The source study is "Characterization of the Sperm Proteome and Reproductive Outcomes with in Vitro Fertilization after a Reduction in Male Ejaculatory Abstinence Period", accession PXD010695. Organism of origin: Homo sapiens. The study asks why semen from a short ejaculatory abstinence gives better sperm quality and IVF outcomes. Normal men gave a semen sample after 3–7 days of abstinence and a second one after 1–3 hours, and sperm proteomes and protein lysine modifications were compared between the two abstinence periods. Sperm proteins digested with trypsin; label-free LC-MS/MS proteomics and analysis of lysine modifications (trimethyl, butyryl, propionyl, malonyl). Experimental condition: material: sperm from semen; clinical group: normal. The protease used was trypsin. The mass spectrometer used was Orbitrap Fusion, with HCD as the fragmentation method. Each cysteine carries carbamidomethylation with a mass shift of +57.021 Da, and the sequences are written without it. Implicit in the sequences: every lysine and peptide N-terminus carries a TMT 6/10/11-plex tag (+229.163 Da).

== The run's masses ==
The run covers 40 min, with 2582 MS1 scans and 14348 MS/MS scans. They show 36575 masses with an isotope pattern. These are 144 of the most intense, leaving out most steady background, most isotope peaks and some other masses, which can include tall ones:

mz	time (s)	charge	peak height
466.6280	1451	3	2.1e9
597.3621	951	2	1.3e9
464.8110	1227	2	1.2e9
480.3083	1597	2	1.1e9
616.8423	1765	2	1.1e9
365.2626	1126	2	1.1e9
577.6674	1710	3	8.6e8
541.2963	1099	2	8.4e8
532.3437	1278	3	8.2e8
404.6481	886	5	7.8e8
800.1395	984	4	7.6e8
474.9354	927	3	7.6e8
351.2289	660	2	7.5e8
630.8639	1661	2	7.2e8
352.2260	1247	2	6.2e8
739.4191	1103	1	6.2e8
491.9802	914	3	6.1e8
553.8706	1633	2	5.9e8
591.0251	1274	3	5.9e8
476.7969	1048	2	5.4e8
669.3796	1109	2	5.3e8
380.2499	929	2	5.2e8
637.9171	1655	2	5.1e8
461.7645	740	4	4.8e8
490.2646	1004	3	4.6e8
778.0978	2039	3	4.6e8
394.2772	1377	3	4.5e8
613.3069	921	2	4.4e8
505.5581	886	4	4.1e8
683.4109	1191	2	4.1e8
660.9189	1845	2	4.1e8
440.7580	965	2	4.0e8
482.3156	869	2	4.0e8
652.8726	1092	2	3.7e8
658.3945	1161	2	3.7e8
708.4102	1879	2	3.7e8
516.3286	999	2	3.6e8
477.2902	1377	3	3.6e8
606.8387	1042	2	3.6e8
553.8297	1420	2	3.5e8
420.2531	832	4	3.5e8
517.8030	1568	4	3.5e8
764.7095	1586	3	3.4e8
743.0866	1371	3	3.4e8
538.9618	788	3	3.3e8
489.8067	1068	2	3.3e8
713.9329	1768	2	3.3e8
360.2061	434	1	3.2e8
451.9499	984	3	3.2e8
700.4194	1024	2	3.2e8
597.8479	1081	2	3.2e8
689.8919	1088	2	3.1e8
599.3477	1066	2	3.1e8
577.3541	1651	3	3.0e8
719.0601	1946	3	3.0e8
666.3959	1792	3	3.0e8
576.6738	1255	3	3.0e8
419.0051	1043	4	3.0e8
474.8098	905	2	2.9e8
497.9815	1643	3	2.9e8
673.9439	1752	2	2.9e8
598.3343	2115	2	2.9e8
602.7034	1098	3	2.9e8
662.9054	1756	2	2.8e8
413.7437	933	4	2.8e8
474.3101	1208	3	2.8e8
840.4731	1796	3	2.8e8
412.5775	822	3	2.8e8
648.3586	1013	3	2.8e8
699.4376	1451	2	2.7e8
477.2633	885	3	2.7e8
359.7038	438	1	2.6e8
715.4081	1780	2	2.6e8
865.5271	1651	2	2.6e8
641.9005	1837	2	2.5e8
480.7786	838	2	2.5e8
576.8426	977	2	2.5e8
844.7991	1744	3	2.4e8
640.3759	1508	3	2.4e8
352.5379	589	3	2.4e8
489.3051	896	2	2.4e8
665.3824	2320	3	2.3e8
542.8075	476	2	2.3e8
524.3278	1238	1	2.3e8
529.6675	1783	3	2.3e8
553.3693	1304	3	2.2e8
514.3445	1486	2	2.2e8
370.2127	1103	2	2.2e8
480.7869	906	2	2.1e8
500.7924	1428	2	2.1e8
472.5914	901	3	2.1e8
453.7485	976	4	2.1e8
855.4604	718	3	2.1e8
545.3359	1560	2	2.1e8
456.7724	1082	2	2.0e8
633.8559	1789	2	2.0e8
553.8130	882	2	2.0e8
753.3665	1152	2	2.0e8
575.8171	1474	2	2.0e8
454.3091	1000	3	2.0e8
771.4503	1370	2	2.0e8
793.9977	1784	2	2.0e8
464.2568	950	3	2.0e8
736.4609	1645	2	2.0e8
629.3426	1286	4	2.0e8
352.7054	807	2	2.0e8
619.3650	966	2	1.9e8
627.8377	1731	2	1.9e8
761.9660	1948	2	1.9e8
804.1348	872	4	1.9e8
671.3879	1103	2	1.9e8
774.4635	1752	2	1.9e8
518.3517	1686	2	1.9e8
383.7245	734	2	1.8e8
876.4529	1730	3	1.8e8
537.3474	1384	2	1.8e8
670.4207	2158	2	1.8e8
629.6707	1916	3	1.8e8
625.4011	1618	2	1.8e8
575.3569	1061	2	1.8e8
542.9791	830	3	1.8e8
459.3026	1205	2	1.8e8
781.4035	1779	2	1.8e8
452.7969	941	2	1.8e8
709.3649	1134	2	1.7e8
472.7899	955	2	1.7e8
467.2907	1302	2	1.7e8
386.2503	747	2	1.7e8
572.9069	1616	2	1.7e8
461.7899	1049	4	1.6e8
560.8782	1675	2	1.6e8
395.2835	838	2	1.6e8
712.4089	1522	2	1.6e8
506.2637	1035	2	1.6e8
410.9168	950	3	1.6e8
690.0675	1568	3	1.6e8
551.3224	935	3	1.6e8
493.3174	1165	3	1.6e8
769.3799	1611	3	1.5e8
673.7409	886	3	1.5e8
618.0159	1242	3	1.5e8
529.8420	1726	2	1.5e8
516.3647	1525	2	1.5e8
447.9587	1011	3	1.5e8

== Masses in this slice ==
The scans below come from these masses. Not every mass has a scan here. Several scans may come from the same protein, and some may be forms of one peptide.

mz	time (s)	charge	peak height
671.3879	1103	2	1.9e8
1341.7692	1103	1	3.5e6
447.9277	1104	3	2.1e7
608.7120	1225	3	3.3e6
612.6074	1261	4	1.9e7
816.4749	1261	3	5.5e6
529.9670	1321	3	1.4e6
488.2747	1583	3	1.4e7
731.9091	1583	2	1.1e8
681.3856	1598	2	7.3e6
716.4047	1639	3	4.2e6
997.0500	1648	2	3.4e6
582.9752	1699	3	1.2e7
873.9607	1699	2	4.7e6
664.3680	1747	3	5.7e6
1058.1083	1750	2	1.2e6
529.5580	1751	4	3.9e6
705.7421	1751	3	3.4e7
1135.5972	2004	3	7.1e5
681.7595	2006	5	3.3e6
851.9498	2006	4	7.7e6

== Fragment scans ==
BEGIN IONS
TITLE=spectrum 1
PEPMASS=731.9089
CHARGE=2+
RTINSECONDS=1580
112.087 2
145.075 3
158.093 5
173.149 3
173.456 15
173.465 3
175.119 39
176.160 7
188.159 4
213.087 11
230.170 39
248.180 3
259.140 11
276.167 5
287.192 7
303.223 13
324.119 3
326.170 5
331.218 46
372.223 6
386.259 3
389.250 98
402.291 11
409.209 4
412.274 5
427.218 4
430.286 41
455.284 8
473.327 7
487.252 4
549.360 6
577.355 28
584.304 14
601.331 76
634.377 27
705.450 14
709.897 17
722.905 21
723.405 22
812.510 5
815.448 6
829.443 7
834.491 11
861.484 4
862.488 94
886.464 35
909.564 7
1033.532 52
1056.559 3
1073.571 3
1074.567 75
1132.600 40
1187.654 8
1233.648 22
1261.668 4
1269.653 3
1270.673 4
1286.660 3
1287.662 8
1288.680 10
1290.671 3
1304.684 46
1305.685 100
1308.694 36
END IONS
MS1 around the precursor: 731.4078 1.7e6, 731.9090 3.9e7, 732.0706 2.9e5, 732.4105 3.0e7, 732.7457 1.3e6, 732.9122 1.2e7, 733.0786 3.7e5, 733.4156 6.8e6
Ion assignments: 175.119 -> y1, 276.167 -> y2, 389.250 -> y3, 601.331 -> y5, 829.443 -> y7, 886.464 -> y8, 1033.532 -> y9, 1132.600 -> y10, 331.218 -> b1, 430.286 -> b2, 577.355 -> b3, 634.377 -> b4, 862.488 -> b6, 1074.567 -> b8, 1187.654 -> b9, 158.093 -> y1-NH3, 259.140 -> y2-NH3, 372.223 -> y3-NH3, 487.252 -> y4-NH3, 584.304 -> y5-NH3, 412.274 -> b2-H2O, 1056.559 -> b8-H2O, 303.223 -> a1, 402.291 -> a2, 549.360 -> a3, 834.491 -> a6, 722.905 -> precursor-H2O^2, 213.087 -> int. PD, 326.170 -> int. VEP, 427.218 -> int. PDLT, 112.087 -> R-NH3 immonium, 230.170 -> cleaved tag, 723.405 -> precursor-H2O^2+i
Peptide: TVFGVEPDLTR (very strong, 99%)
From: Cytosolic non-specific dipeptidase (CNDP2, Q96KP4)

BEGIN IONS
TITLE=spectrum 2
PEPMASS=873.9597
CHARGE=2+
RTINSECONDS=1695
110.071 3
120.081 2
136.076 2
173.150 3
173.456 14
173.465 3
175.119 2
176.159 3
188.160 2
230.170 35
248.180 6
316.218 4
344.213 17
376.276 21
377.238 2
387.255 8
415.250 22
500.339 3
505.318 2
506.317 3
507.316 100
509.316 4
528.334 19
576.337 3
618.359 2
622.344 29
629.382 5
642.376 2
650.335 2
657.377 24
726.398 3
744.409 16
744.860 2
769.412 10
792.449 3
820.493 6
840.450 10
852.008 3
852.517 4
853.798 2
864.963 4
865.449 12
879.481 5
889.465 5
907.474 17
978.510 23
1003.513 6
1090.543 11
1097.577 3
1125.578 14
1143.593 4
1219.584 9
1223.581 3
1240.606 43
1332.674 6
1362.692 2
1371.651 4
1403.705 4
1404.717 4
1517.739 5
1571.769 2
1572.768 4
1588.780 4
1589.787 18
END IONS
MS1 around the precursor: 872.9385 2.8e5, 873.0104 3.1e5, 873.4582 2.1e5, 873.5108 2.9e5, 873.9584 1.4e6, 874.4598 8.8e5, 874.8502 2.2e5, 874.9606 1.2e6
Ion assignments: 376.276 -> y1, 507.316 -> y2, 622.344 -> y3, 769.412 -> y4, 840.450 -> y5, 1003.513 -> y6, 1090.543 -> y7, 1219.584 -> y8, 1332.674 -> y9, 1403.705 -> y10, 344.213 -> b1, 415.250 -> b2, 528.334 -> b3, 657.377 -> b4, 744.409 -> b5, 907.474 -> b6, 978.510 -> b7, 1125.578 -> b8, 1240.606 -> b9, 1371.651 -> b10, 726.398 -> b5-H2O, 889.465 -> b6-H2O, 1223.581 -> b9-NH3, 316.218 -> a1, 387.255 -> a2, 500.339 -> a3, 629.382 -> a4, 879.481 -> a6, 1097.577 -> a8, 864.963 -> precursor-H2O^2, 865.449 -> precursor-NH3^2, 120.081 -> F immonium, 136.076 -> Y immonium, 230.170 -> cleaved tag, 1404.717 -> y10+i
Peptide: NALESYAFN(+0.98)MK (very strong, 99%)
From: Heat shock 70 kDa protein 1-like (HSPA1L, P34931) (or a close relative)

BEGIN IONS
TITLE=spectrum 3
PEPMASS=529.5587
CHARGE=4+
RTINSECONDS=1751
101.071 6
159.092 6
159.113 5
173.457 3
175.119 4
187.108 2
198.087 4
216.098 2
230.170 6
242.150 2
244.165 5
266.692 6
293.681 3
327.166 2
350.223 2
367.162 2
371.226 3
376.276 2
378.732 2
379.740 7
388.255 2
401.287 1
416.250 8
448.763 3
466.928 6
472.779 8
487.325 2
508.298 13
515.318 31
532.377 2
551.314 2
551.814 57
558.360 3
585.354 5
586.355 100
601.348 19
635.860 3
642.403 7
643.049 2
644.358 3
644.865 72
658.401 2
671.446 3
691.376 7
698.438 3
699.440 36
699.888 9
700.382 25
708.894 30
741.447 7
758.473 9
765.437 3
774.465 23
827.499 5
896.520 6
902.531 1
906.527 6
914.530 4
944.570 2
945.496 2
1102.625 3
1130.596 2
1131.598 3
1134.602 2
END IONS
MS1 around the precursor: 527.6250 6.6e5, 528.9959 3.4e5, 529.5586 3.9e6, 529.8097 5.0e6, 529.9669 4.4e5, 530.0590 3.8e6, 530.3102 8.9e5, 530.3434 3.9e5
Ion assignments: 175.119 -> y1, 532.377 -> y2, 266.692 -> y2^2, 758.473 -> y4, 379.740 -> y4^2, 472.779 -> y5^2, 508.298 -> y6^2, 1102.625 -> y7, 551.814 -> y7^2, 601.348 -> y8^2, 644.865 -> y9^2, 708.894 -> y10^2, 765.437 -> y11^2, 416.250 -> b1, 515.318 -> b2, 586.355 -> b3, 699.440 -> b4, 827.499 -> b5, 914.530 -> b6, 741.447 -> y4-NH3, 371.226 -> y4-NH3^2, 635.860 -> y9-H2O^2, 699.888 -> y10-H2O^2, 700.382 -> y10-NH3^2, 896.520 -> b6-H2O, 388.255 -> a1, 487.325 -> a2, 558.360 -> a3, 671.446 -> a4, 159.113 -> int. SV-CO, 187.108 -> int. SV, 198.087 -> int. QS-H2O, 216.098 -> int. QS, 242.150 -> int. IQ, 101.071 -> Q immonium, 159.092 -> W immonium, 230.170 -> cleaved tag
Peptide: WVAIQSVSAWPEKR (very strong, 99%)
From: Cytosolic non-specific dipeptidase (CNDP2, Q96KP4)

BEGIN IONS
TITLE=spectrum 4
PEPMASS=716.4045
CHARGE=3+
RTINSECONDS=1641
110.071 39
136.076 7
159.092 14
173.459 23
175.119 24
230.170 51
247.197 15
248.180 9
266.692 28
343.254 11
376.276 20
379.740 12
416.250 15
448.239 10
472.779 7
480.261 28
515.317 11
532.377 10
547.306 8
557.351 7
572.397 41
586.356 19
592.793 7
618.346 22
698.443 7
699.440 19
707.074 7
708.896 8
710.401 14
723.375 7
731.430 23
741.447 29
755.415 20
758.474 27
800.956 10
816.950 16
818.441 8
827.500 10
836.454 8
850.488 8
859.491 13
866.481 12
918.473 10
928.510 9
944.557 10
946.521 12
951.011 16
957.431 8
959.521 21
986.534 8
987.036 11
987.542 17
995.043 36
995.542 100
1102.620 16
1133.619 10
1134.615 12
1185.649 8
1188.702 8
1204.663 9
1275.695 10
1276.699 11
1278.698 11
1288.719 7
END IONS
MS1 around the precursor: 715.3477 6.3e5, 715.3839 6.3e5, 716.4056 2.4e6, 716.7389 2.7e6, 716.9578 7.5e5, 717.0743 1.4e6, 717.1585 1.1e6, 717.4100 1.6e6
Compared with scan 3, the neutral mass is about 31.99 Da heavier. Shared peaks include that scan's y1, y2, y2^2, y4, y4^2, y5^2, y7 and y10^2. Shifted by that mass: that scan's b1 to 448.239, b2 to 547.306, b3 to 618.346, b4 to 731.430, b5 to 859.491.
Ion assignments: 175.119 -> y1, 532.377 -> y2, 266.692 -> y2^2, 758.474 -> y4, 379.740 -> y4^2, 944.557 -> y5, 472.779 -> y5^2, 1102.620 -> y7, 1288.719 -> y9, 708.896 -> y10^2, 800.956 -> y12^2, 850.488 -> y13^2, 448.239 -> b1, 547.306 -> b2, 618.346 -> b3, 731.430 -> b4, 859.491 -> b5, 946.521 -> b6, 741.447 -> y4-NH3, 928.510 -> b6-H2O, 1185.649 -> b9-H2O, 710.401 -> precursor-H2O^3, 159.092 -> W immonium, 230.170 -> cleaved tag
Peptide: W(+31.99)VAIQSVSAWPEKR (moderate, 80%)
From: Cytosolic non-specific dipeptidase (CNDP2, Q96KP4), if the peptide is right

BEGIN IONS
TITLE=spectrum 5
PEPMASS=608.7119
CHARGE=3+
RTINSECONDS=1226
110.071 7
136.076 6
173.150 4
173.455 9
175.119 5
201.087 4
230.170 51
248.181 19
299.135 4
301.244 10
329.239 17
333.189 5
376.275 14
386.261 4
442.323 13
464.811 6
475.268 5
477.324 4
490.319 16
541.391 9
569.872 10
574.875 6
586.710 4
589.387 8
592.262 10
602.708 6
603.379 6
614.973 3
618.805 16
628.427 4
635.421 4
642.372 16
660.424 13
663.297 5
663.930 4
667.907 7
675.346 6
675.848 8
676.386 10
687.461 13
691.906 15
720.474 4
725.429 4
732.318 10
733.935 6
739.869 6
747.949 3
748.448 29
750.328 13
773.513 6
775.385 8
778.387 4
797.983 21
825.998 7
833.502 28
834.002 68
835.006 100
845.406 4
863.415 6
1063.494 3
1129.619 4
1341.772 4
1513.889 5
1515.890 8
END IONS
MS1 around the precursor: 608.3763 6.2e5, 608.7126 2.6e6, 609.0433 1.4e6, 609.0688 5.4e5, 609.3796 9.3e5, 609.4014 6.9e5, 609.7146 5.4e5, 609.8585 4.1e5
Ion assignments: 376.275 -> y1, 490.319 -> y2, 676.386 -> y4, 642.372 -> y7^2, 691.906 -> y8^2, 748.448 -> y9^2, 329.239 -> b1, 442.323 -> b2, 541.391 -> b3, 628.427 -> b4, 574.875 -> b6^2, 667.907 -> b8^2, 301.244 -> a1, 602.708 -> precursor-H2O^3, 136.076 -> Y immonium, 230.170 -> cleaved tag
Peptide: VLVSYKGENK (very strong, 99%)
From: Heat shock 70 kDa protein 1-like (HSPA1L, P34931)

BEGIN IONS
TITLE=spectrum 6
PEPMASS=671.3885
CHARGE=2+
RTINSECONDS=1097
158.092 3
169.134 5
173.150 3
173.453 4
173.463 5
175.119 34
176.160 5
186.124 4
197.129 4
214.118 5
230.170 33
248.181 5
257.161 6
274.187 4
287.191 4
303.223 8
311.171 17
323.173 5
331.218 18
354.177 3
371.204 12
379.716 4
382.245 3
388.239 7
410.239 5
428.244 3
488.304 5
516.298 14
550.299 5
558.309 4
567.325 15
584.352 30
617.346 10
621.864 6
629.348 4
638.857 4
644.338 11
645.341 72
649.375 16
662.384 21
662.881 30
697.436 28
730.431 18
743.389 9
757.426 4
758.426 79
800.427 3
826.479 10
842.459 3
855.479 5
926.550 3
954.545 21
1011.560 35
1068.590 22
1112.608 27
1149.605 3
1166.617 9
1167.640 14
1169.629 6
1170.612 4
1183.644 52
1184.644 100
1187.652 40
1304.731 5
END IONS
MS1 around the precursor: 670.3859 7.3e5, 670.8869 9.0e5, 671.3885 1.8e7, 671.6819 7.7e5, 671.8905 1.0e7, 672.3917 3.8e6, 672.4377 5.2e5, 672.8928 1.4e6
Ion assignments: 175.119 -> y1, 274.187 -> y2, 584.352 -> y5, 697.436 -> y6, 826.479 -> y7, 1011.560 -> y9, 331.218 -> b1, 388.239 -> b2, 516.298 -> b3, 645.341 -> b4, 758.426 -> b5, 855.479 -> b6, 954.545 -> b7, 1068.590 -> b8, 158.092 -> y1-NH3, 257.161 -> y2-NH3, 371.204 -> y3-NH3, 567.325 -> y5-NH3, 303.223 -> a1, 488.304 -> a3, 617.346 -> a4, 730.431 -> a5, 926.550 -> a7, 662.384 -> precursor-H2O^2, 662.881 -> precursor-NH3^2, 169.134 -> int. PV-CO, 186.124 -> int. VN-CO, 197.129 -> int. PV, 214.118 -> int. VN, 311.171 -> int. PVN, 410.239 -> int. PVNV, 230.170 -> cleaved tag
Peptide: TGQEIPVNVR (very strong, 99%)
From: Cytosolic non-specific dipeptidase (CNDP2, Q96KP4)

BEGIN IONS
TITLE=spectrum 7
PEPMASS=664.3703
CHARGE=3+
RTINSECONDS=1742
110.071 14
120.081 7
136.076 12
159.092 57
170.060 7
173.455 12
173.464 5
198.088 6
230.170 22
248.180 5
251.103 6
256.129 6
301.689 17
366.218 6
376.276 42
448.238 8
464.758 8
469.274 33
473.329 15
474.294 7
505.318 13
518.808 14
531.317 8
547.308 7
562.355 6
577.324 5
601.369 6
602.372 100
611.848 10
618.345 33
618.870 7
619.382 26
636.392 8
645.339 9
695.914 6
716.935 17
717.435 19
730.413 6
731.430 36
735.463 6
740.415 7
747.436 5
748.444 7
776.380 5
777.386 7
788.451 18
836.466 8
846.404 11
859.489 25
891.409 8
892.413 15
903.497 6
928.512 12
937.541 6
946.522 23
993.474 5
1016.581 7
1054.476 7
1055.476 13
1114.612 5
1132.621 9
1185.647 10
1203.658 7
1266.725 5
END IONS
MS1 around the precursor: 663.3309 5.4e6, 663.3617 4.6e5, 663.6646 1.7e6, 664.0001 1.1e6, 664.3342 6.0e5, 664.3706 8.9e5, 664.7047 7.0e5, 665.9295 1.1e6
Ion assignments: 376.276 -> y1, 505.318 -> y2, 602.372 -> y3, 301.689 -> y3^2, 788.451 -> y4, 448.238 -> b1, 547.308 -> b2, 618.345 -> b3, 731.430 -> b4, 859.489 -> b5, 946.522 -> b6, 1132.621 -> b8, 1203.658 -> b9, 464.758 -> y6-H2O^2, 928.512 -> b6-H2O, 1114.612 -> b8-H2O, 1185.647 -> b9-H2O, 159.092 -> W immonium, 230.170 -> cleaved tag
Peptide: W(+31.99)VAIQSVSAWPEK (strong, 90%)
From: Cytosolic non-specific dipeptidase (CNDP2, Q96KP4)

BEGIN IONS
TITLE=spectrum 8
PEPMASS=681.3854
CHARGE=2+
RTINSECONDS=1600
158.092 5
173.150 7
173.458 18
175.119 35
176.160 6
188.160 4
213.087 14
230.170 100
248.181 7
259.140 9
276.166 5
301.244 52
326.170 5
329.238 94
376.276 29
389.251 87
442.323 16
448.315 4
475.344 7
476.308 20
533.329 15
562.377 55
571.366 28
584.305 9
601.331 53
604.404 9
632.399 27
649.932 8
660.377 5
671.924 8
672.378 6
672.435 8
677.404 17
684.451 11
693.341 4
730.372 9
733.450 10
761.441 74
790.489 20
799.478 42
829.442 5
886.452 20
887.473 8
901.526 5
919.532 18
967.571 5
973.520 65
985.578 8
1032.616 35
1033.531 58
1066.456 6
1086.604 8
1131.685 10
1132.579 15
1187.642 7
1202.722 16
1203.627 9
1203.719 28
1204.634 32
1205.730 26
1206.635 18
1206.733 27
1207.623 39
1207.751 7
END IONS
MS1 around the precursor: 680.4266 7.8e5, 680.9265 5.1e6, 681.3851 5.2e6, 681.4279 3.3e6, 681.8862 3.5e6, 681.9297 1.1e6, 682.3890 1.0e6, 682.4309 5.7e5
Compared with scan 1, this peptide measures about 101.05 Da lighter. Recurring here: scan 1's y1, y2, y3, y5, y7 and y9. Moved by the same mass: scan 1's b2 to 329.238 (b1 here), b3 to 476.308 (b2 here), b4 to 533.329 (b3 here), b6 to 761.441 (b5 here), b8 to 973.520 (b7 here).
Ion assignments: 175.119 -> y1, 276.166 -> y2, 389.251 -> y3, 601.331 -> y5, 730.372 -> y6, 829.442 -> y7, 1033.531 -> y9, 329.238 -> b1, 476.308 -> b2, 533.329 -> b3, 632.399 -> b4, 761.441 -> b5, 973.520 -> b7, 1086.604 -> b8, 1187.642 -> b9, 158.092 -> y1-NH3, 259.140 -> y2-NH3, 584.305 -> y5-NH3, 301.244 -> a1, 448.315 -> a2, 604.404 -> a4, 733.450 -> a5, 672.378 -> precursor-H2O^2, 213.087 -> int. PD, 326.170 -> int. VEP, 230.170 -> cleaved tag
Peptide: VFGVEPDLTR (very strong, 99%)
From: Cytosolic non-specific dipeptidase (CNDP2, Q96KP4)

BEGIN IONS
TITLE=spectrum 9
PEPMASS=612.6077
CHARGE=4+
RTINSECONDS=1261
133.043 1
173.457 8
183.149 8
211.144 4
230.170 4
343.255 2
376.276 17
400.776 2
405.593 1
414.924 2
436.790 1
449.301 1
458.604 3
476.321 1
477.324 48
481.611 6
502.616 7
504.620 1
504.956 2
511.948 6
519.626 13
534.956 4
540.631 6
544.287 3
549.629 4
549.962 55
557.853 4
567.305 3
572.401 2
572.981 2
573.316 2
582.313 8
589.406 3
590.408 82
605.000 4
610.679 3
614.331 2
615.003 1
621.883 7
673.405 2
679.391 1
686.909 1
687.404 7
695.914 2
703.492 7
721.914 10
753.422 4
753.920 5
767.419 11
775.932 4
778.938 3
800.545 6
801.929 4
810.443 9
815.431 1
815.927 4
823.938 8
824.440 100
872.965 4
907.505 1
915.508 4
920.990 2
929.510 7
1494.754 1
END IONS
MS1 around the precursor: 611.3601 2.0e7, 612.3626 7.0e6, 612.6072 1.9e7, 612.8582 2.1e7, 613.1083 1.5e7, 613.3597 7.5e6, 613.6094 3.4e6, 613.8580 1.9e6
Ion assignments: 376.276 -> y1, 477.324 -> y2, 590.408 -> y3, 703.492 -> y4, 800.545 -> y5, 400.776 -> y5^2, 436.790 -> b3^2, 557.853 -> b5^2, 621.883 -> b6^2, 414.924 -> b6^3, 687.404 -> b7^2, 458.604 -> b7^3, 767.419 -> b8^2, 511.948 -> b8^3, 824.440 -> b9^2, 549.962 -> b9^3, 872.965 -> b10^2, 582.313 -> b10^3, 929.510 -> b11^2, 572.401 -> y3-H2O, 815.431 -> b9-H2O^2, 815.927 -> b9-NH3^2, 920.990 -> b11-NH3^2, 183.149 -> int. PI-CO, 211.144 -> int. PI, 133.043 -> C(cam) immonium, 230.170 -> cleaved tag
Peptide: RKELEQMCNPIITK (very strong, 99%)
From: Heat shock 70 kDa protein 1-like (HSPA1L, P34931)

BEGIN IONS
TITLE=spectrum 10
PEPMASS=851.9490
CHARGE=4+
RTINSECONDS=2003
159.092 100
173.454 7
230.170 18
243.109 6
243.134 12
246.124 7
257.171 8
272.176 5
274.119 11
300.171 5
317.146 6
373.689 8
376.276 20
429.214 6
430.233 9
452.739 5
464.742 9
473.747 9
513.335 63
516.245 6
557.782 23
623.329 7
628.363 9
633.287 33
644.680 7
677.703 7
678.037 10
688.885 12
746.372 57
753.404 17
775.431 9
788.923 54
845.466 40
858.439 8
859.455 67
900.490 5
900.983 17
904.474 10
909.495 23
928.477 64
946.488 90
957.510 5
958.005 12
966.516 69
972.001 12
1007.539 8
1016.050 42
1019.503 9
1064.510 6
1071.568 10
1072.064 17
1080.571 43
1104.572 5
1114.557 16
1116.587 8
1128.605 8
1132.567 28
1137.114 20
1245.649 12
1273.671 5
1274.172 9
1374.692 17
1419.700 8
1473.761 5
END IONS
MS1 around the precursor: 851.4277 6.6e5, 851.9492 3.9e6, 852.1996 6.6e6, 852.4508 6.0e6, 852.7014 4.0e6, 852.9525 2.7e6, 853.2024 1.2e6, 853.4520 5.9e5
Ion assignments: 376.276 -> y1, 513.335 -> y2, 257.171 -> y2^2, 628.363 -> y3, 775.431 -> y4, 904.474 -> y5, 452.739 -> y5^2, 1019.503 -> y6, 688.885 -> y7^2, 753.404 -> y8^2, 788.923 -> y9^2, 845.466 -> y10^2, 909.495 -> y11^2, 966.516 -> y12^2, 644.680 -> y12^3, 1016.050 -> y13^2, 677.703 -> y13^3, 1080.571 -> y14^2, 1137.114 -> y15^2, 1273.671 -> y17^2, 633.287 -> b3, 746.372 -> b4, 859.455 -> b5, 946.488 -> b6, 1132.567 -> b7, 1245.649 -> b8, 1374.692 -> b9, 1473.761 -> b10, 900.490 -> y11-H2O^2, 900.983 -> y11-NH3^2, 957.510 -> y12-H2O^2, 958.005 -> y12-NH3^2, 1007.539 -> y13-NH3^2, 1071.568 -> y14-H2O^2, 1072.064 -> y14-NH3^2, 1128.605 -> y15-NH3^2, 928.477 -> b6-H2O, 1114.557 -> b7-H2O, 1104.572 -> a7, 243.109 -> int. NQ, 243.134 -> int. EL, 246.124 -> int. SW-CO, 272.176 -> int. WL-CO, 274.119 -> int. SW, 300.171 -> int. WL, 429.214 -> int. WLE, 516.245 -> int. SWLE, 159.092 -> W immonium, 230.170 -> cleaved tag, 678.037 -> y13^3+i, 1274.172 -> y17^2+i
Peptide: CNELLSWLEVNQLAEKDEFDHK (very strong, 99%)
From: Heat shock 70 kDa protein 1-like (HSPA1L, P34931)

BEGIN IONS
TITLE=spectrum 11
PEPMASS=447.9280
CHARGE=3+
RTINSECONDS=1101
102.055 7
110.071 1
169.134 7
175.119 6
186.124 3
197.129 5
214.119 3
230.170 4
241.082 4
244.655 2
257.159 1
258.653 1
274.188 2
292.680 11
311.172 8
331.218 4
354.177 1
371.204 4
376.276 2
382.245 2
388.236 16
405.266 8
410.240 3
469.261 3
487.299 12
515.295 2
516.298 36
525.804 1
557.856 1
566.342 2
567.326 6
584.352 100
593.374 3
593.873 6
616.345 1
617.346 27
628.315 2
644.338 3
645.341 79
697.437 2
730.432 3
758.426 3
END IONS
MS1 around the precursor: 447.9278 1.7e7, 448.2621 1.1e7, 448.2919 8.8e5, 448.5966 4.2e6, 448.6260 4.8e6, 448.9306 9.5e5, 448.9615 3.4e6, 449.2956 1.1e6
The same neutral mass as scan 6, in a different charge state and at about the same time. Recurring here: scan 6's b2, b3, b4, b5, y1, y2, y5 and y6.
Ion assignments: 175.119 -> y1, 274.188 -> y2, 487.299 -> y4, 584.352 -> y5, 292.680 -> y5^2, 697.437 -> y6, 331.218 -> b1, 388.236 -> b2, 516.298 -> b3, 645.341 -> b4, 758.426 -> b5, 257.159 -> y2-NH3, 371.204 -> y3-NH3, 567.326 -> y5-NH3, 469.261 -> y8-NH3^2, 628.315 -> b4-NH3, 617.346 -> a4, 730.432 -> a5, 169.134 -> int. PV-CO, 186.124 -> int. VN-CO, 197.129 -> int. PV, 214.119 -> int. VN, 311.172 -> int. PVN, 410.240 -> int. PVNV, 102.055 -> E immonium, 230.170 -> cleaved tag
Peptide: TGQEIPVNVR (very strong, 99%)
From: Cytosolic non-specific dipeptidase (CNDP2, Q96KP4)

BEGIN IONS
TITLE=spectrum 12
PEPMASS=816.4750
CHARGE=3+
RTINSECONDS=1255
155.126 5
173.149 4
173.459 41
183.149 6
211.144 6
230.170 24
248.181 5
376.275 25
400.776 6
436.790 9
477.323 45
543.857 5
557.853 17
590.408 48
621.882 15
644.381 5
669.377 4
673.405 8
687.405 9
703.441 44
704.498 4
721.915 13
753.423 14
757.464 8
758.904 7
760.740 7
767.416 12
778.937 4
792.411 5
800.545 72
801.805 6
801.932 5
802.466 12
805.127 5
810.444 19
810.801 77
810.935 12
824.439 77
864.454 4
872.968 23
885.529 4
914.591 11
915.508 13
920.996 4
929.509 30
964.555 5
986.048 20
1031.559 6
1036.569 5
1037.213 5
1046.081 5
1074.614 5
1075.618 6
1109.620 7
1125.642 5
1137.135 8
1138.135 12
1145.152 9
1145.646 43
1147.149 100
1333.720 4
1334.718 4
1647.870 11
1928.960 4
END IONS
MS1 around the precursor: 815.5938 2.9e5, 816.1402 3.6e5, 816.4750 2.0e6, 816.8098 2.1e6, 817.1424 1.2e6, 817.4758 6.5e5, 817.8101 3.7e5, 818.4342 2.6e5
Same neutral mass as scan 9, in a different charge state and at about the same time. The peaks in common include scan 9's b9^2, b10^2, b11^2, y1, y2, y3, y5 and y5^2.
Ion assignments: 376.275 -> y1, 477.323 -> y2, 590.408 -> y3, 800.545 -> y5, 400.776 -> y5^2, 914.591 -> y6, 1074.614 -> y7, 1333.720 -> y9, 436.790 -> b3^2, 557.853 -> b5^2, 621.882 -> b6^2, 687.405 -> b7^2, 767.416 -> b8^2, 1647.870 -> b9, 824.439 -> b9^2, 872.968 -> b10^2, 929.509 -> b11^2, 986.048 -> b12^2, 1036.569 -> b13^2, 758.904 -> b8-NH3^2, 864.454 -> b10-NH3^2, 920.996 -> b11-NH3^2, 810.801 -> precursor-NH3^3, 183.149 -> int. PI-CO, 211.144 -> int. PI, 230.170 -> cleaved tag, 1075.618 -> y7+i, 1334.718 -> y9+i
Peptide: RKELEQMCNPIITK (very strong, 99%)
From: Heat shock 70 kDa protein 1-like (HSPA1L, P34931)

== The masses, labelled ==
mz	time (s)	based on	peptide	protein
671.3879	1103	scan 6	TGQEIPVNVR	CNDP2
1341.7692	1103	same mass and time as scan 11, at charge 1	TGQEIPVNVR	CNDP2
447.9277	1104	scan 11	TGQEIPVNVR	CNDP2
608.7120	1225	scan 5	VLVSYKGENK	HSPA1L
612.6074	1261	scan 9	RKELEQMCNPIITK	HSPA1L
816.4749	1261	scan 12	RKELEQMCNPIITK	HSPA1L
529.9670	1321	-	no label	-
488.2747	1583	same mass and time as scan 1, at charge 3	TVFGVEPDLTR	CNDP2
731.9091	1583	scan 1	TVFGVEPDLTR	CNDP2
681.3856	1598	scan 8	VFGVEPDLTR	CNDP2
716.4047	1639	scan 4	W(+31.99)VAIQSVSAWPEKR (uncertain)	CNDP2, if the peptide is right
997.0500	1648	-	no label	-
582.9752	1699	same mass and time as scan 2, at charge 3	NALESYAFN(+0.98)MK	HSPA1L (or a close relative)
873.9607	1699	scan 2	NALESYAFN(+0.98)MK	HSPA1L (or a close relative)
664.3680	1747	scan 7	W(+31.99)VAIQSVSAWPEK	CNDP2
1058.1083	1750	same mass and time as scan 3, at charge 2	WVAIQSVSAWPEKR	CNDP2
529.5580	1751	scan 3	WVAIQSVSAWPEKR	CNDP2
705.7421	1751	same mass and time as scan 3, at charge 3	WVAIQSVSAWPEKR	CNDP2
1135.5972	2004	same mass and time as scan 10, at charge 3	CNELLSWLEVNQLAEKDEFDHK	HSPA1L
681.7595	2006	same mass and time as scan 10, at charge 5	CNELLSWLEVNQLAEKDEFDHK	HSPA1L
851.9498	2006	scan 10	CNELLSWLEVNQLAEKDEFDHK	HSPA1L

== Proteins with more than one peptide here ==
- Scans 1, 3, 6, 7, 8 and 11: 5 peptides of Cytosolic non-specific dipeptidase (CNDP2, Q96KP4). These scans cover residues 25-38, 150-159 and 403-413 of its 475 residues. Scan 4 may belong here too.
- Scans 2, 5, 9, 10 and 12: 4 peptides of Heat shock 70 kDa protein 1-like (HSPA1L, P34931). These scans cover residues 105-114, 542-552 and 576-611 of its 641 residues. 1 of the peptides could also come from a close relative.